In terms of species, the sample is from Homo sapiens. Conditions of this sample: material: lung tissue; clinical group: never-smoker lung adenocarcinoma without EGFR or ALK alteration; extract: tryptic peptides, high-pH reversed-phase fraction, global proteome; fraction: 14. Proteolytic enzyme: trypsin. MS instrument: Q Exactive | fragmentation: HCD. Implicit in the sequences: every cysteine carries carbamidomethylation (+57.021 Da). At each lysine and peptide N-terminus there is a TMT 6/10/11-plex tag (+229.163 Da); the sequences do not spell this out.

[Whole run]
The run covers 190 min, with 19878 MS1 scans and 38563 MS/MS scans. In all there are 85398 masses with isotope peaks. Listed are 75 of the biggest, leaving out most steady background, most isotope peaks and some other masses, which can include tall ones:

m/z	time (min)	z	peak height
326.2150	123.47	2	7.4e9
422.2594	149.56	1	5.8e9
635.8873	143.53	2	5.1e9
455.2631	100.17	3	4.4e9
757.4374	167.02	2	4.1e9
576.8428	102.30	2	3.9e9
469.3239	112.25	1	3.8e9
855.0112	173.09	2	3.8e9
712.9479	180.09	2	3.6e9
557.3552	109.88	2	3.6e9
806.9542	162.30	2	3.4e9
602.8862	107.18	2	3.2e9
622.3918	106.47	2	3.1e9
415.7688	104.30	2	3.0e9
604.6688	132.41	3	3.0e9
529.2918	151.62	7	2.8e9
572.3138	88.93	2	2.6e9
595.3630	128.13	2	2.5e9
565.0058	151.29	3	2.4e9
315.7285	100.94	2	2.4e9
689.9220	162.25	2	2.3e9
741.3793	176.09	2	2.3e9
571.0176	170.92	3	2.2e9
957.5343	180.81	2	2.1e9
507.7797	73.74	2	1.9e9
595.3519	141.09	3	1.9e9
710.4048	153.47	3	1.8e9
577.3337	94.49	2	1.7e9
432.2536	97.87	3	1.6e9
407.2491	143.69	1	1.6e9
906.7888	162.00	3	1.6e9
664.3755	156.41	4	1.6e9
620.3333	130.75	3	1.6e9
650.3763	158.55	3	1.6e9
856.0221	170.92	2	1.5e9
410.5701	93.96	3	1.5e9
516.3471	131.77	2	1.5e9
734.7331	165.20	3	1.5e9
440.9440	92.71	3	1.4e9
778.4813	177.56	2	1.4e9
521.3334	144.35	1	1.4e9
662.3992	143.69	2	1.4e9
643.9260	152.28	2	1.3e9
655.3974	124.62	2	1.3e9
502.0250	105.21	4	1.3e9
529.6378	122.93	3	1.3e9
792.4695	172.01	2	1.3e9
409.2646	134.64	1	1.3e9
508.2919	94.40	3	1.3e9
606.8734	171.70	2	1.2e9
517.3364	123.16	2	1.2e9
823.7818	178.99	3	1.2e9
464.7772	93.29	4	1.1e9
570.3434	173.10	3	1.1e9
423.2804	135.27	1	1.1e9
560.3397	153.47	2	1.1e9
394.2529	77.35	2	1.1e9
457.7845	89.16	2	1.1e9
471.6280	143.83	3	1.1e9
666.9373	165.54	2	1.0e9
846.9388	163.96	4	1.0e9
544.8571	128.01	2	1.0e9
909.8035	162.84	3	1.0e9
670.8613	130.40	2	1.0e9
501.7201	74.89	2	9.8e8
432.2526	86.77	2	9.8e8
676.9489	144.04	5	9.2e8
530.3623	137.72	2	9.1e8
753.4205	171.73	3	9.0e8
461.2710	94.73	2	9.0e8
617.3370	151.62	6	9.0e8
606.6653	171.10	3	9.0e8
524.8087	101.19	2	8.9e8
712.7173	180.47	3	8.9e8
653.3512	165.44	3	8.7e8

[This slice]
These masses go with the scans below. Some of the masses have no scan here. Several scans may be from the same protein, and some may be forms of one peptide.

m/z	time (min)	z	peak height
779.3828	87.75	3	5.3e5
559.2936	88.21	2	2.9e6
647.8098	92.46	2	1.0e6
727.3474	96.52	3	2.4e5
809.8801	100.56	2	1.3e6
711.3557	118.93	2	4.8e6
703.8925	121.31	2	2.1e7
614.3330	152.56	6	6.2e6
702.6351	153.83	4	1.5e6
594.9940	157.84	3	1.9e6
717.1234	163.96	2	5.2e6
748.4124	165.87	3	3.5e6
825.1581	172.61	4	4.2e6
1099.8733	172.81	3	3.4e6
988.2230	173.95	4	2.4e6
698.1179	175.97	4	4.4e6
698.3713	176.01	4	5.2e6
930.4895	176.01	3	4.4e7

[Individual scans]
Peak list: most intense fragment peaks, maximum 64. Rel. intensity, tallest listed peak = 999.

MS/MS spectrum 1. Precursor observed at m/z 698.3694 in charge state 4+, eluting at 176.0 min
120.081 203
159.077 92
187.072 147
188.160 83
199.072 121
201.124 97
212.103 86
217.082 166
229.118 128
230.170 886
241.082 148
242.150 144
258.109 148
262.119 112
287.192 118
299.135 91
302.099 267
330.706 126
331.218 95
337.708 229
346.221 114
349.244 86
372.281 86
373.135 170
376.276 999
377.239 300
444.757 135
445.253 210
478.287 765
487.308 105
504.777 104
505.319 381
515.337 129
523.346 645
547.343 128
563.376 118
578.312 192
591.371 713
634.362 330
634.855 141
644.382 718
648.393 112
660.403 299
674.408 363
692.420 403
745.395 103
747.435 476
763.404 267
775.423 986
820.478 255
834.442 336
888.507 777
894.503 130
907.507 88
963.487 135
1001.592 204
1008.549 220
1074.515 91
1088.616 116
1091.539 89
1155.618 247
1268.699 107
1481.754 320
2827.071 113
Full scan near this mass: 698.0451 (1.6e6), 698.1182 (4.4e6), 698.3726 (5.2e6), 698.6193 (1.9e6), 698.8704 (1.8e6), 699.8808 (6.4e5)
Ranked matches:
1. FTLTQSEADADILFNFSHFK isolated at M+1 - very high
Assigned peaks: 120.08 -> Imm-F; 159.08 -> internal AD-CO; 187.07 -> internal AD; 199.07 -> internal SE-H2O; 201.12 -> internal DI-CO; 217.08 -> internal SE; 229.12 -> internal DI; 230.17 -> whole tag; 258.11 -> internal ADA; 262.12 -> internal FN; 302.10 -> internal DAD; 330.71 -> y3 2+; 349.24 -> a1; 373.14 -> internal ADAD; 376.28 -> y1; 377.24 -> b1; 478.29 -> b2; 504.78 -> y6 2+; 523.35 -> y2; 563.38 -> a3; 578.31 -> y7 2+; 591.37 -> b3; 634.86 -> y8 2+; 660.40 -> y3; 674.41 -> b4-H2O; 692.42 -> b4; 747.44 -> y4; 775.42 -> y11-H2O 2+; 820.48 -> b5; 894.50 -> y5; 907.51 -> b6; 1008.55 -> y6; 1091.54 -> y17-NH3 2+; 1155.62 -> y7; 1268.70 -> y8

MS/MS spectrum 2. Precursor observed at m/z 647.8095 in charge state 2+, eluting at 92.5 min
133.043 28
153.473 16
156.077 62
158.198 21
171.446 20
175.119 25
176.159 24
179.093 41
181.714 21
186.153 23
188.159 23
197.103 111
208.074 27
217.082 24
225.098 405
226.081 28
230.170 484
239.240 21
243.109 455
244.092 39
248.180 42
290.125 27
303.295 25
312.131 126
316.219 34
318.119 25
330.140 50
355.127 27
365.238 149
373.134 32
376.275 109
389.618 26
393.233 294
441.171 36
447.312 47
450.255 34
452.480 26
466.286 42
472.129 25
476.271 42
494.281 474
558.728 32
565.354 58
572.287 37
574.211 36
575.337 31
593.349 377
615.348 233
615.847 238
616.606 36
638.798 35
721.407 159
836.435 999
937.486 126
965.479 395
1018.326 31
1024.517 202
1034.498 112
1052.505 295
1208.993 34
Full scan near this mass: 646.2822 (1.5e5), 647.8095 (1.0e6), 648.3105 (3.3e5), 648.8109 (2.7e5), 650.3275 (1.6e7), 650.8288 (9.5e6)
Ranked matches:
1. YTVQDESHS - very high
Assigned peaks: 217.08 -> internal ES; 225.10 -> y2-H2O; 230.17 -> whole tag; 243.11 -> y2; 244.09 -> internal QD; 312.13 -> y3-H2O; 330.14 -> y3; 355.13 -> internal QDE-H2O; 365.24 -> a1; 373.13 -> internal QDE; 393.23 -> b1; 441.17 -> y4-H2O; 466.29 -> a2; 476.27 -> b2-H2O; 494.28 -> b2; 565.35 -> a3; 574.21 -> y5; 575.34 -> b3-H2O; 593.35 -> b3; 638.80 -> prec-H2O 2+; 721.41 -> b4; 836.44 -> b5; 937.49 -> a6; 965.48 -> b6; 1024.52 -> a7; 1034.50 -> b7-H2O; 1052.51 -> b7

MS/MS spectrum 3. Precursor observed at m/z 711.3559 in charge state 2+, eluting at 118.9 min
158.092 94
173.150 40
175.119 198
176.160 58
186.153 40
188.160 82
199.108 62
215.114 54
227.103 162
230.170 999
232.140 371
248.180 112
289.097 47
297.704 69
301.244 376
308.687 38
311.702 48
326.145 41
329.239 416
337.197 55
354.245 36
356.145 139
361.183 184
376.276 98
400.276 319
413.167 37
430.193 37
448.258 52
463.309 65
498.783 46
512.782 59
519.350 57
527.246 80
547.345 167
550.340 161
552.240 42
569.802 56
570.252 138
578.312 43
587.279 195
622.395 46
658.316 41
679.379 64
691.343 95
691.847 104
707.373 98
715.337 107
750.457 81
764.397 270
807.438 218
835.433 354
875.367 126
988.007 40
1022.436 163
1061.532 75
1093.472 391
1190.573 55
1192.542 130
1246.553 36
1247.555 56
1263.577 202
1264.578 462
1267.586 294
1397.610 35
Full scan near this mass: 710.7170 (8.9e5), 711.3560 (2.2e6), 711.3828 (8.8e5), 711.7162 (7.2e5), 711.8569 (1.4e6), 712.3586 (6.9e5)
Ranked matches:
1. VAFCGAPEEGR - very high
Assigned peaks: 158.09 -> y1-NH3; 175.12 -> y1; 199.11 -> internal PE-CO; 215.11 -> y2-NH3; 227.10 -> internal PE; 230.17 -> whole tag; 232.14 -> y2; 289.10 -> internal CGA; 301.24 -> a1; 329.24 -> b1; 356.15 -> internal PEE; 361.18 -> y3; 400.28 -> b2; 413.17 -> internal PEEG; 519.35 -> a3; 547.35 -> b3; 570.25 -> y5-NH3; 587.28 -> y5; 658.32 -> y6; 679.38 -> a4; 707.37 -> b4; 715.34 -> y7; 764.40 -> b5; 807.44 -> a6; 835.43 -> b6; 875.37 -> y8; 1022.44 -> y9; 1061.53 -> b8; 1093.47 -> y10; 1190.57 -> b9

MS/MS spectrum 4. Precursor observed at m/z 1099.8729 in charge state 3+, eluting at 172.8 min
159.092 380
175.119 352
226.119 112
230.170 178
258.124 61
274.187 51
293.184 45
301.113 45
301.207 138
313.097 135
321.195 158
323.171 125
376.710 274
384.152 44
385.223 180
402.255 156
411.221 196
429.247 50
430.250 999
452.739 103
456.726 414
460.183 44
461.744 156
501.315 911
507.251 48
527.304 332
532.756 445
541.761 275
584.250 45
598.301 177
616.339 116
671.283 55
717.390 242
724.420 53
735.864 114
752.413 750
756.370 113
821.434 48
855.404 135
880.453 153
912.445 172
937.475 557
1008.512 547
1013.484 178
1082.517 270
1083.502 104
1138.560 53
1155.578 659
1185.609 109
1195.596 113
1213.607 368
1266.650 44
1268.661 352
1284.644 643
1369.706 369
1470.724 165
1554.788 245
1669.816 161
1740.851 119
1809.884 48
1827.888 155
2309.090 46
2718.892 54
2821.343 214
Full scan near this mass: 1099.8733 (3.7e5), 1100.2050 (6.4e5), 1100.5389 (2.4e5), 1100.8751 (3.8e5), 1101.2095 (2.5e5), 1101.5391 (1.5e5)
Ranked matches:
1. AEPPQCTSLAWSADGQTLFAGYTDNLVR - very high
Assigned peaks: 159.09 -> Imm-W; 175.12 -> y1; 226.12 -> internal PQ; 230.17 -> whole tag; 258.12 -> internal AW; 274.19 -> y2; 301.11 -> internal DGQ; 301.21 -> b1; 323.17 -> internal PPQ; 402.26 -> a2; 430.25 -> b2; 460.18 -> internal WSAD; 501.32 -> y4; 527.30 -> b3; 584.25 -> internal PPQCT; 616.34 -> y5; 671.28 -> internal PPQCTS; 717.39 -> y6; 724.42 -> a5; 752.41 -> b5; 880.45 -> y7; 912.45 -> b6; 937.48 -> y8; 1008.51 -> y9; 1013.48 -> b7; 1082.52 -> b8-H2O; 1083.50 -> b8-NH3; 1138.56 -> y10-NH3; 1155.58 -> y10; 1185.61 -> a9; 1195.60 -> b9-H2O; 1213.61 -> b9; 1268.66 -> y11; 1284.64 -> b10; 1369.71 -> y12; 1470.72 -> b11; 1554.79 -> y14; 1669.82 -> y15; 1740.85 -> y16; 1809.88 -> y17-H2O; 1827.89 -> y17

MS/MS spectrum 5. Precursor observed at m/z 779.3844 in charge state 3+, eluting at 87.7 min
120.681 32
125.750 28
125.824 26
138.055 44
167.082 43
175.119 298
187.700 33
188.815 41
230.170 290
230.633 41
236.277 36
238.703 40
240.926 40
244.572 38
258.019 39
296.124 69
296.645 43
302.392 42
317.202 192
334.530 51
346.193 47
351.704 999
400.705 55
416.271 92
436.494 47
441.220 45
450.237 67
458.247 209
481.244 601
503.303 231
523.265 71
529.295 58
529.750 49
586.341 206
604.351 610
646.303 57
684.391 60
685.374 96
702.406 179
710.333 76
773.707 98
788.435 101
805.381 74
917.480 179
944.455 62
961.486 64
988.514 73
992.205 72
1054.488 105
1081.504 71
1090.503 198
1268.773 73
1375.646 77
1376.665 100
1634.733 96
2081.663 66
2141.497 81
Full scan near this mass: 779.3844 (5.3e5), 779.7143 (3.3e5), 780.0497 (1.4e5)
Ranked matches:
1. SVSTPSEAGSQDSGDGAVGSRR - very high
Assigned peaks: 175.12 -> y1; 230.17 -> whole tag; 317.20 -> b1; 351.70 -> y7 2+; 400.71 -> y8-NH3 2+; 416.27 -> b2; 458.25 -> y4-NH3; 481.24 -> y10 2+; 503.30 -> b3; 529.75 -> y11-H2O 2+; 586.34 -> b4-H2O; 604.35 -> b4; 646.30 -> y13 2+; 684.39 -> y7-H2O; 685.37 -> y7-NH3; 702.41 -> y7; 710.33 -> y15 2+; 773.71 -> prec-NH3 3+; 788.44 -> b6; 917.48 -> b7; 944.46 -> y10-NH3; 961.49 -> y10; 988.51 -> b8; 1081.50 -> b21 2+; 1375.65 -> b12; 1634.73 -> b15

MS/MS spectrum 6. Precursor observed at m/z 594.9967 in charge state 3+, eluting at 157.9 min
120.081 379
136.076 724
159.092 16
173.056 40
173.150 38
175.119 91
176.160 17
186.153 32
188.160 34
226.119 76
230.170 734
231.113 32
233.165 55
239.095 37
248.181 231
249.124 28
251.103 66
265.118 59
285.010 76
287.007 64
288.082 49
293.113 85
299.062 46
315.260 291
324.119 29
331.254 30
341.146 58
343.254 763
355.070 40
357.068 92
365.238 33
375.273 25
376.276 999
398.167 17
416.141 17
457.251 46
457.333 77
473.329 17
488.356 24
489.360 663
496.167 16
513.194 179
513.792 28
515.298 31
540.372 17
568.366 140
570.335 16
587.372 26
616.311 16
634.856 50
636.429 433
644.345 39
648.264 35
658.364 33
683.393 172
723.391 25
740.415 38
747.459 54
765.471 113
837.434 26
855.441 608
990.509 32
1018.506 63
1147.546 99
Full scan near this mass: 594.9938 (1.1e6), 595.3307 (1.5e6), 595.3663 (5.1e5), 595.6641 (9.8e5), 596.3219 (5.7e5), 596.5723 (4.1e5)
Ranked matches:
1. IPQDGDYEFLK - very high
Assigned peaks: 120.08 -> Imm-F; 136.08 -> Imm-Y; 173.06 -> internal DG; 226.12 -> internal PQ; 230.17 -> whole tag; 265.12 -> internal YE-CO; 288.08 -> internal DGD; 293.11 -> internal YE; 315.26 -> a1; 341.15 -> internal PQD; 343.25 -> b1; 376.28 -> y1; 398.17 -> internal PQDG; 416.14 -> internal QDGD; 489.36 -> y2; 513.19 -> internal PQDGD; 540.37 -> a3; 568.37 -> b3; 636.43 -> y3; 683.39 -> b4; 723.39 -> b5-NH3; 740.42 -> b5; 747.46 -> y4-H2O; 765.47 -> y4; 837.43 -> b6-H2O; 855.44 -> b6; 990.51 -> a7; 1018.51 -> b7; 1147.55 -> b8

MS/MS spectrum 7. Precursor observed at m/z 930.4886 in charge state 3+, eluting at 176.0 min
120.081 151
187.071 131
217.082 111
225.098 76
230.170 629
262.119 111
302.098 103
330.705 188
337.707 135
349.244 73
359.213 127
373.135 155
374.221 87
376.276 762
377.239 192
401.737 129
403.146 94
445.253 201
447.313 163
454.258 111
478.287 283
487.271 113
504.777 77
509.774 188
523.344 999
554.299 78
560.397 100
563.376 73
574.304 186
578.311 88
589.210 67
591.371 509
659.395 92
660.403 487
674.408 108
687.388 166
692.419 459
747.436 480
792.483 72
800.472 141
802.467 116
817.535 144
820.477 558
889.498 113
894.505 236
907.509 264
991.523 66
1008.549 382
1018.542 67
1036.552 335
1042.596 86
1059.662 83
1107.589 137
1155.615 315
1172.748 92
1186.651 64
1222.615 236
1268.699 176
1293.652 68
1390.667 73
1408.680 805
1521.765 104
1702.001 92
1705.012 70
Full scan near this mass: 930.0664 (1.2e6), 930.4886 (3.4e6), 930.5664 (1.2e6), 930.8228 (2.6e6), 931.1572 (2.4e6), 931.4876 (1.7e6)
Ranked matches:
1. FTLTQSEADADILFNFSHFK - very high
Assigned peaks: 120.08 -> Imm-F; 187.07 -> internal AD; 217.08 -> internal SE; 225.10 -> internal SH; 230.17 -> whole tag; 262.12 -> internal FN; 302.10 -> internal DAD; 330.71 -> y3 2+; 349.24 -> a1; 373.14 -> internal ADAD; 374.22 -> y4 2+; 376.28 -> y1; 377.24 -> b1; 403.15 -> internal SEAD; 478.29 -> b2; 504.78 -> y6 2+; 523.34 -> y2; 563.38 -> a3; 578.31 -> y7 2+; 591.37 -> b3; 660.40 -> y3; 674.41 -> b4-H2O; 692.42 -> b4; 747.44 -> y4; 792.48 -> a5; 802.47 -> b5-H2O; 820.48 -> b5; 889.50 -> b6-H2O; 894.51 -> y5; 907.51 -> b6; 991.52 -> y6-NH3; 1008.55 -> y6; 1018.54 -> b7-H2O; 1036.55 -> b7; 1107.59 -> b8; 1155.62 -> y7; 1222.62 -> b9; 1268.70 -> y8; 1293.65 -> b10; 1390.67 -> b11-H2O; 1408.68 -> b11; 1521.77 -> b12

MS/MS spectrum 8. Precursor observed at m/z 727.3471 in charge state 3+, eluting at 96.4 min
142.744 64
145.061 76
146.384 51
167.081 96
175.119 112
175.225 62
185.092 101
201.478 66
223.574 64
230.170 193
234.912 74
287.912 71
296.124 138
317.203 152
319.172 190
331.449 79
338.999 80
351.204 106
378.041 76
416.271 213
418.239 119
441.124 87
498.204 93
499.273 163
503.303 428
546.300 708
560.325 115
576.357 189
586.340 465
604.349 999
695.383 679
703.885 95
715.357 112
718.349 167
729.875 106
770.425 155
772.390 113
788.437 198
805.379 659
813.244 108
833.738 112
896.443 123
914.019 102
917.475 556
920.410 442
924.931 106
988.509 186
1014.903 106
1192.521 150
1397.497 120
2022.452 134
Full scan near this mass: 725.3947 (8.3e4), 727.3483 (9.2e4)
Compared with scan 5, this peptide measures about 156.11 Da lighter. Shared peaks include scan 5's b1, b2, b3, b4, b6, b7, b8 and y1. Moved by the same mass: that scan's y7 to 546.30 (y6 here), y10 to 805.38 (y9 here).
Ranked matches:
1. SVSTPSEAGSQDSGDGAVGSR - very high
Assigned peaks: 145.06 -> internal GS; 167.08 -> internal PS-H2O; 175.12 -> y1; 185.09 -> internal PS; 230.17 -> whole tag; 317.20 -> b1; 319.17 -> y3; 416.27 -> b2; 418.24 -> y4; 503.30 -> b3; 546.30 -> y6; 576.36 -> a4; 586.34 -> b4-H2O; 604.35 -> b4; 718.35 -> y8; 770.43 -> b6-H2O; 788.44 -> b6; 805.38 -> y9; 917.48 -> b7; 920.41 -> y10; 988.51 -> b8; 1192.52 -> y13

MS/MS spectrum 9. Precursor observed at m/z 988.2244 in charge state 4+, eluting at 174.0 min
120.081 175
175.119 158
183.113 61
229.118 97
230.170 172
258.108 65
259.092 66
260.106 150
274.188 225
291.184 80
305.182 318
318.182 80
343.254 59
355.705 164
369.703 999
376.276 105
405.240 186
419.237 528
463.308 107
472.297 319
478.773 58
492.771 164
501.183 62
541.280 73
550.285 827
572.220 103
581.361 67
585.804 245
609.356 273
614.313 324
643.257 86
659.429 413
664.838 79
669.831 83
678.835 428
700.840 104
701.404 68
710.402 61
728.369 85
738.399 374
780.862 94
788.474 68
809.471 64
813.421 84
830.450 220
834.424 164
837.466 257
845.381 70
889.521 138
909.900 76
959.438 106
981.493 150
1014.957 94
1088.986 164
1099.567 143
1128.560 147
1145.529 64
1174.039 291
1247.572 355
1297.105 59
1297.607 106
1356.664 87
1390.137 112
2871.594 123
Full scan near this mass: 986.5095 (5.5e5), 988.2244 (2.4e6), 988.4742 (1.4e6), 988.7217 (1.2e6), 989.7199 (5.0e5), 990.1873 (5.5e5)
Ranked matches:
1. LEHEVFDAGEVFGIMQVEEVEEEEDEAAREVR isolated at M+1 - very high
Assigned peaks: 120.08 -> Imm-F; 175.12 -> y1; 229.12 -> internal EV; 230.17 -> whole tag; 258.11 -> internal AGE; 259.09 -> internal EE; 260.11 -> internal MQ; 274.19 -> y2; 305.18 -> b3 2+; 318.18 -> internal FGI; 343.25 -> b1; 369.70 -> b4 2+; 419.24 -> b5 2+; 472.30 -> b2; 492.77 -> b6 2+; 541.28 -> b7-H2O 2+; 550.29 -> b7 2+; 581.36 -> a3; 585.80 -> b8 2+; 609.36 -> b3; 614.31 -> b9 2+; 669.83 -> b10-H2O 2+; 678.84 -> b10 2+; 701.40 -> y6; 710.40 -> a4; 728.37 -> b11 2+; 738.40 -> b4; 780.86 -> y13 2+; 809.47 -> a5; 813.42 -> y7-NH3; 830.45 -> y7; 837.47 -> b5; 845.38 -> y14 2+; 909.90 -> y15 2+; 959.44 -> y16 2+; 1014.96 -> y17-NH3 2+; 1088.99 -> y18 2+; 1099.57 -> b7; 1145.53 -> y19 2+; 1174.04 -> y20 2+; 1247.57 -> y21 2+; 1297.11 -> y22 2+; 1297.61 -> y22 2+ isotope; 1356.66 -> b10; 1390.14 -> y24 2+

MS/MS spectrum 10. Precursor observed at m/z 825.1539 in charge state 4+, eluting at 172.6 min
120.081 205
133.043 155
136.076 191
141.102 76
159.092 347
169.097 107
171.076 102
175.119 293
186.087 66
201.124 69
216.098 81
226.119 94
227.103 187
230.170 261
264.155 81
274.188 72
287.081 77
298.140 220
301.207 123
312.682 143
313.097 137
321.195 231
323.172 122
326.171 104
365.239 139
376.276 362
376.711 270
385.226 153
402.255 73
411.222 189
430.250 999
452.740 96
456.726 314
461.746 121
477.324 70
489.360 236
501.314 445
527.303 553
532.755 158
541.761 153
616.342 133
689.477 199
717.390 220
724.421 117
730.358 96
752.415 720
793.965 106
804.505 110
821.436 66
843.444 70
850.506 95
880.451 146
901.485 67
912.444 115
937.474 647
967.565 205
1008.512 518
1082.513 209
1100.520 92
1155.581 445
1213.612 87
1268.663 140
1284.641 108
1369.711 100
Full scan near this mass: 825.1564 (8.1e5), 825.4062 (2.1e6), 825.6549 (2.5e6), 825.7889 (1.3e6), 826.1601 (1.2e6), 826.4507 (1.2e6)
The same neutral mass as scan 4, at another charge and at about the same time. Recurring here: scan 4's y5, y6, y7, y8, y9, y10, y11 and y12.
Ranked matches:
1. AEPPQCTSLAWSADGQTLFAGYTDNLVR - very high
Assigned peaks: 120.08 -> Imm-F; 133.04 -> Imm-C(cam); 136.08 -> Imm-Y; 159.09 -> Imm-W; 175.12 -> y1; 186.09 -> internal GQ; 201.12 -> internal SL; 226.12 -> internal PQ; 227.10 -> internal EP; 230.17 -> whole tag; 274.19 -> y2; 301.21 -> b1; 323.17 -> internal PPQ; 402.26 -> a2; 430.25 -> b2; 501.31 -> y4; 527.30 -> b3; 616.34 -> y5; 717.39 -> y6; 724.42 -> a5; 752.42 -> b5; 880.45 -> y7; 912.44 -> b6; 937.47 -> y8; 1008.51 -> y9; 1082.51 -> b8-H2O; 1100.52 -> b8; 1155.58 -> y10; 1213.61 -> b9; 1268.66 -> y11; 1284.64 -> b10; 1369.71 -> y12

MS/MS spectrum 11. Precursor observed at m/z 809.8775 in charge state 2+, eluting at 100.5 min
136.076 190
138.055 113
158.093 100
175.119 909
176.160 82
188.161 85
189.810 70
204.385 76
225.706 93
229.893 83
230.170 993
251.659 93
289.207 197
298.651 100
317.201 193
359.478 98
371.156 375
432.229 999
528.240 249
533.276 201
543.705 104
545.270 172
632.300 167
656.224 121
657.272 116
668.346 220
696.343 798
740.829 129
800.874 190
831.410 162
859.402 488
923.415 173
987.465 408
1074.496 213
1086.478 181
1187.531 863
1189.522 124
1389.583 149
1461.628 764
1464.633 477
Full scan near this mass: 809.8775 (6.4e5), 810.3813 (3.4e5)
Ranked matches:
1. SDTYYQSPTGDR - very high
Assigned peaks: 136.08 -> Imm-Y; 158.09 -> y1-NH3; 175.12 -> y1; 230.17 -> whole tag; 289.21 -> a1; 317.20 -> b1; 371.16 -> internal PTGD; 432.23 -> b2; 528.24 -> y5-NH3; 533.28 -> b3; 545.27 -> y5; 632.30 -> y6; 668.35 -> a4; 696.34 -> b4; 800.87 -> prec-H2O 2+; 831.41 -> a5; 859.40 -> b5; 923.42 -> y8; 987.47 -> b6; 1074.50 -> b7; 1086.48 -> y9; 1187.53 -> y10

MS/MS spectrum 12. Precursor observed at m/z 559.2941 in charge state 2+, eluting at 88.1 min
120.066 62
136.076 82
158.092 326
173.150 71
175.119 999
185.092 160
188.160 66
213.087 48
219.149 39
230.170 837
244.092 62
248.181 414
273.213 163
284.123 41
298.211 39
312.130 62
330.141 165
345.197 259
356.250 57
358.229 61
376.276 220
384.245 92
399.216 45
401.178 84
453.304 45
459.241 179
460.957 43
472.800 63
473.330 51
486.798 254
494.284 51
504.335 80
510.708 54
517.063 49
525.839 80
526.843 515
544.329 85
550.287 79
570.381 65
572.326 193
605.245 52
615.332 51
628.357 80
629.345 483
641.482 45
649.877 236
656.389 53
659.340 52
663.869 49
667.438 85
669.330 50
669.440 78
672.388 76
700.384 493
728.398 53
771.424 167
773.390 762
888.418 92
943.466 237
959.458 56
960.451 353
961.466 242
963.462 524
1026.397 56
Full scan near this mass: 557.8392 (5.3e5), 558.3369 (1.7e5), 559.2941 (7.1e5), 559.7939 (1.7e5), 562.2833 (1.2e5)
Ranked matches:
1. DGGLGAAGDR - very high
Assigned peaks: 158.09 -> y1-NH3; 175.12 -> y1; 230.17 -> whole tag; 244.09 -> internal AGD; 330.14 -> y3-NH3; 345.20 -> b1; 401.18 -> y4-NH3; 459.24 -> b3; 544.33 -> a4; 550.29 -> prec-H2O 2+; 572.33 -> b4; 629.35 -> b5; 659.34 -> y7; 672.39 -> a6; 700.38 -> b6; 771.42 -> b7; 773.39 -> y9; 943.47 -> b9

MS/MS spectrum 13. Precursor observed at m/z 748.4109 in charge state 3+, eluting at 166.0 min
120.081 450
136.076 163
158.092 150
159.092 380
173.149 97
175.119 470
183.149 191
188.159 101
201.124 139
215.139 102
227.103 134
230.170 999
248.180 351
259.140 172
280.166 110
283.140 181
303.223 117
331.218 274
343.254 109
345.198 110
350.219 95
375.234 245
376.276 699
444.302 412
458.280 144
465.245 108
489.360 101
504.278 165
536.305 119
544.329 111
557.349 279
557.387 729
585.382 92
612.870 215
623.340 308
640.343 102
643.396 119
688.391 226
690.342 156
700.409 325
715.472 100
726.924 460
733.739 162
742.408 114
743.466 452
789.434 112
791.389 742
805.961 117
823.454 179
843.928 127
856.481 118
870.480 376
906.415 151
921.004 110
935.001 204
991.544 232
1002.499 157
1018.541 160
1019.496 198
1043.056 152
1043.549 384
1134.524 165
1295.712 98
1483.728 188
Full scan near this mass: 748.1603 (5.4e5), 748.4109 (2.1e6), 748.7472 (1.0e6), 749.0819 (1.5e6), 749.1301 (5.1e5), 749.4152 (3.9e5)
Ranked matches:
1. TLLWPLRDLDTGEEVTR - very high
Assigned peaks: 158.09 -> y1-NH3; 159.09 -> Imm-W; 175.12 -> y1; 201.12 -> internal VT; 230.17 -> whole tag; 259.14 -> y2-NH3; 303.22 -> a1; 331.22 -> b1; 375.23 -> y3; 444.30 -> b2; 504.28 -> y4; 557.39 -> b3; 612.87 -> b8 2+; 690.34 -> y6; 715.47 -> a4; 726.92 -> b10 2+; 742.41 -> prec-H2O 3+; 743.47 -> b4; 791.39 -> y7; 805.96 -> b12 2+; 843.93 -> y14 2+; 870.48 -> b13 2+; 906.42 -> y8; 935.00 -> b14 2+; 1019.50 -> y9; 1134.52 -> y10; 1483.73 -> y13-NH3

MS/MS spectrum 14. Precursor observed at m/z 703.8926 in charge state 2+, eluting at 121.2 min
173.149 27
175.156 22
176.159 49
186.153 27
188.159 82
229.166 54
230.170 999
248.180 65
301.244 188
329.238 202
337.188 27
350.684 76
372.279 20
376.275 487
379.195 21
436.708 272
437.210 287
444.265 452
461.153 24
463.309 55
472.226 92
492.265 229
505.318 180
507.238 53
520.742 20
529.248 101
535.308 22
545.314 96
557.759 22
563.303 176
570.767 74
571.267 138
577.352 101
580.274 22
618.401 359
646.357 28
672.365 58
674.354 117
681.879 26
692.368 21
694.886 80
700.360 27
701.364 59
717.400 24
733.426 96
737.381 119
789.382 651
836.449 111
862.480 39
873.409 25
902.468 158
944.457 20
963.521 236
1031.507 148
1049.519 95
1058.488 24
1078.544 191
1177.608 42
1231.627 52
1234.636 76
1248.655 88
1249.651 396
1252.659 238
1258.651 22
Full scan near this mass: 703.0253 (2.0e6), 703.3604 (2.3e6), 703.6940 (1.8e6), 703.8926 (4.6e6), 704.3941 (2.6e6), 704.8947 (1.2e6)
Ranked matches:
1. VDTEDIEK - very high
Assigned peaks: 230.17 -> whole tag; 301.24 -> a1; 329.24 -> b1; 376.28 -> y1; 444.27 -> b2; 461.15 -> internal DTED; 505.32 -> y2; 545.31 -> b3; 618.40 -> y3; 646.36 -> a4; 674.35 -> b4; 694.89 -> prec-H2O 2+; 733.43 -> y4; 789.38 -> b5; 902.47 -> b6; 963.52 -> y6; 1031.51 -> b7; 1078.54 -> y7

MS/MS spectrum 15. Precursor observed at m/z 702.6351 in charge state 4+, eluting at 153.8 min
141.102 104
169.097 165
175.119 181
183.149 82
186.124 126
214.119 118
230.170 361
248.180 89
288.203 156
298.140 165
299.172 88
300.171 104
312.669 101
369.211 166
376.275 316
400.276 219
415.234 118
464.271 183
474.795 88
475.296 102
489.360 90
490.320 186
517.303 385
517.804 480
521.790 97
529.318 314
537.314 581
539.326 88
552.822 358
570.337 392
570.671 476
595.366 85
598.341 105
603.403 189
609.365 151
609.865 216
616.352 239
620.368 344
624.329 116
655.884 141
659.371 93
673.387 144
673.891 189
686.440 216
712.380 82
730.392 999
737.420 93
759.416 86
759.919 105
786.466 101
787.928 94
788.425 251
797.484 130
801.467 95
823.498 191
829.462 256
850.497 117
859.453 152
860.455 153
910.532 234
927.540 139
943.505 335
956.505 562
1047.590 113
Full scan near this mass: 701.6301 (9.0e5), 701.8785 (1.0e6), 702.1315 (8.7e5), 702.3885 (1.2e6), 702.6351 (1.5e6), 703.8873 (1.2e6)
Ranked matches: not identified

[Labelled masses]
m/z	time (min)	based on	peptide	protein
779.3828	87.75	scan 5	SVSTPSEAGSQDSGDGAVGSRR	DYNC1I2
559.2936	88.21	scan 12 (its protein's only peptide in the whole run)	DGGLGAAGDR	DOK3 (rests on one peptide)
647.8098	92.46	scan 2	YTVQDESHS	RACK1
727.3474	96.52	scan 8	SVSTPSEAGSQDSGDGAVGSR	DYNC1I2 (or a close relative)
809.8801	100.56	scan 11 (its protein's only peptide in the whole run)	SDTYYQSPTGDR	MBD1 (rests on one peptide)
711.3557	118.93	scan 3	VAFCGAPEEGR	ALDH16A1
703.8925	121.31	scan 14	VDTEDIEK	SAE1
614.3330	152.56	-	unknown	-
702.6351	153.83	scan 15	unknown	-
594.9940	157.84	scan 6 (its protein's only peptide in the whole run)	IPQDGDYEFLK	STK4 (rests on one peptide)
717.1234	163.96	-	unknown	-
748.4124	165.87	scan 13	TLLWPLRDLDTGEEVTR	TTLL12
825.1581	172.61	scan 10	AEPPQCTSLAWSADGQTLFAGYTDNLVR	RACK1
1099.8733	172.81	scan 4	AEPPQCTSLAWSADGQTLFAGYTDNLVR	RACK1
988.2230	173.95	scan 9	LEHEVFDAGEVFGIMQVEEVEEEEDEAAREVR isolated at M+1	TTLL12
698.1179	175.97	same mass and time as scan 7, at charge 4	FTLTQSEADADILFNFSHFK	TTLL12
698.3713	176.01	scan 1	FTLTQSEADADILFNFSHFK isolated at M+1	TTLL12
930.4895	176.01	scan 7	FTLTQSEADADILFNFSHFK	TTLL12

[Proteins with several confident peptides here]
- Scans 1, 7, 9 and 13: 3 peptides of Tubulin--tyrosine ligase-like protein 12 (TTLL12, Q14166). These scans cover residues 56-87, 224-240 and 323-342 of its 644 residues.
- Scans 2, 4 and 10: 2 peptides of Small ribosomal subunit protein RACK1 (RACK1, P63244). These scans cover residues 140-148 and 281-308 of its 317 residues.
- Scans 5 and 8: 2 peptides of Isoform 3 of Cytoplasmic dynein 1 intermediate chain 2 (DYNC1I2, Q13409-7). These scans cover residues 104-125 of its 630 residues. 1 of the peptides could also come from a close relative.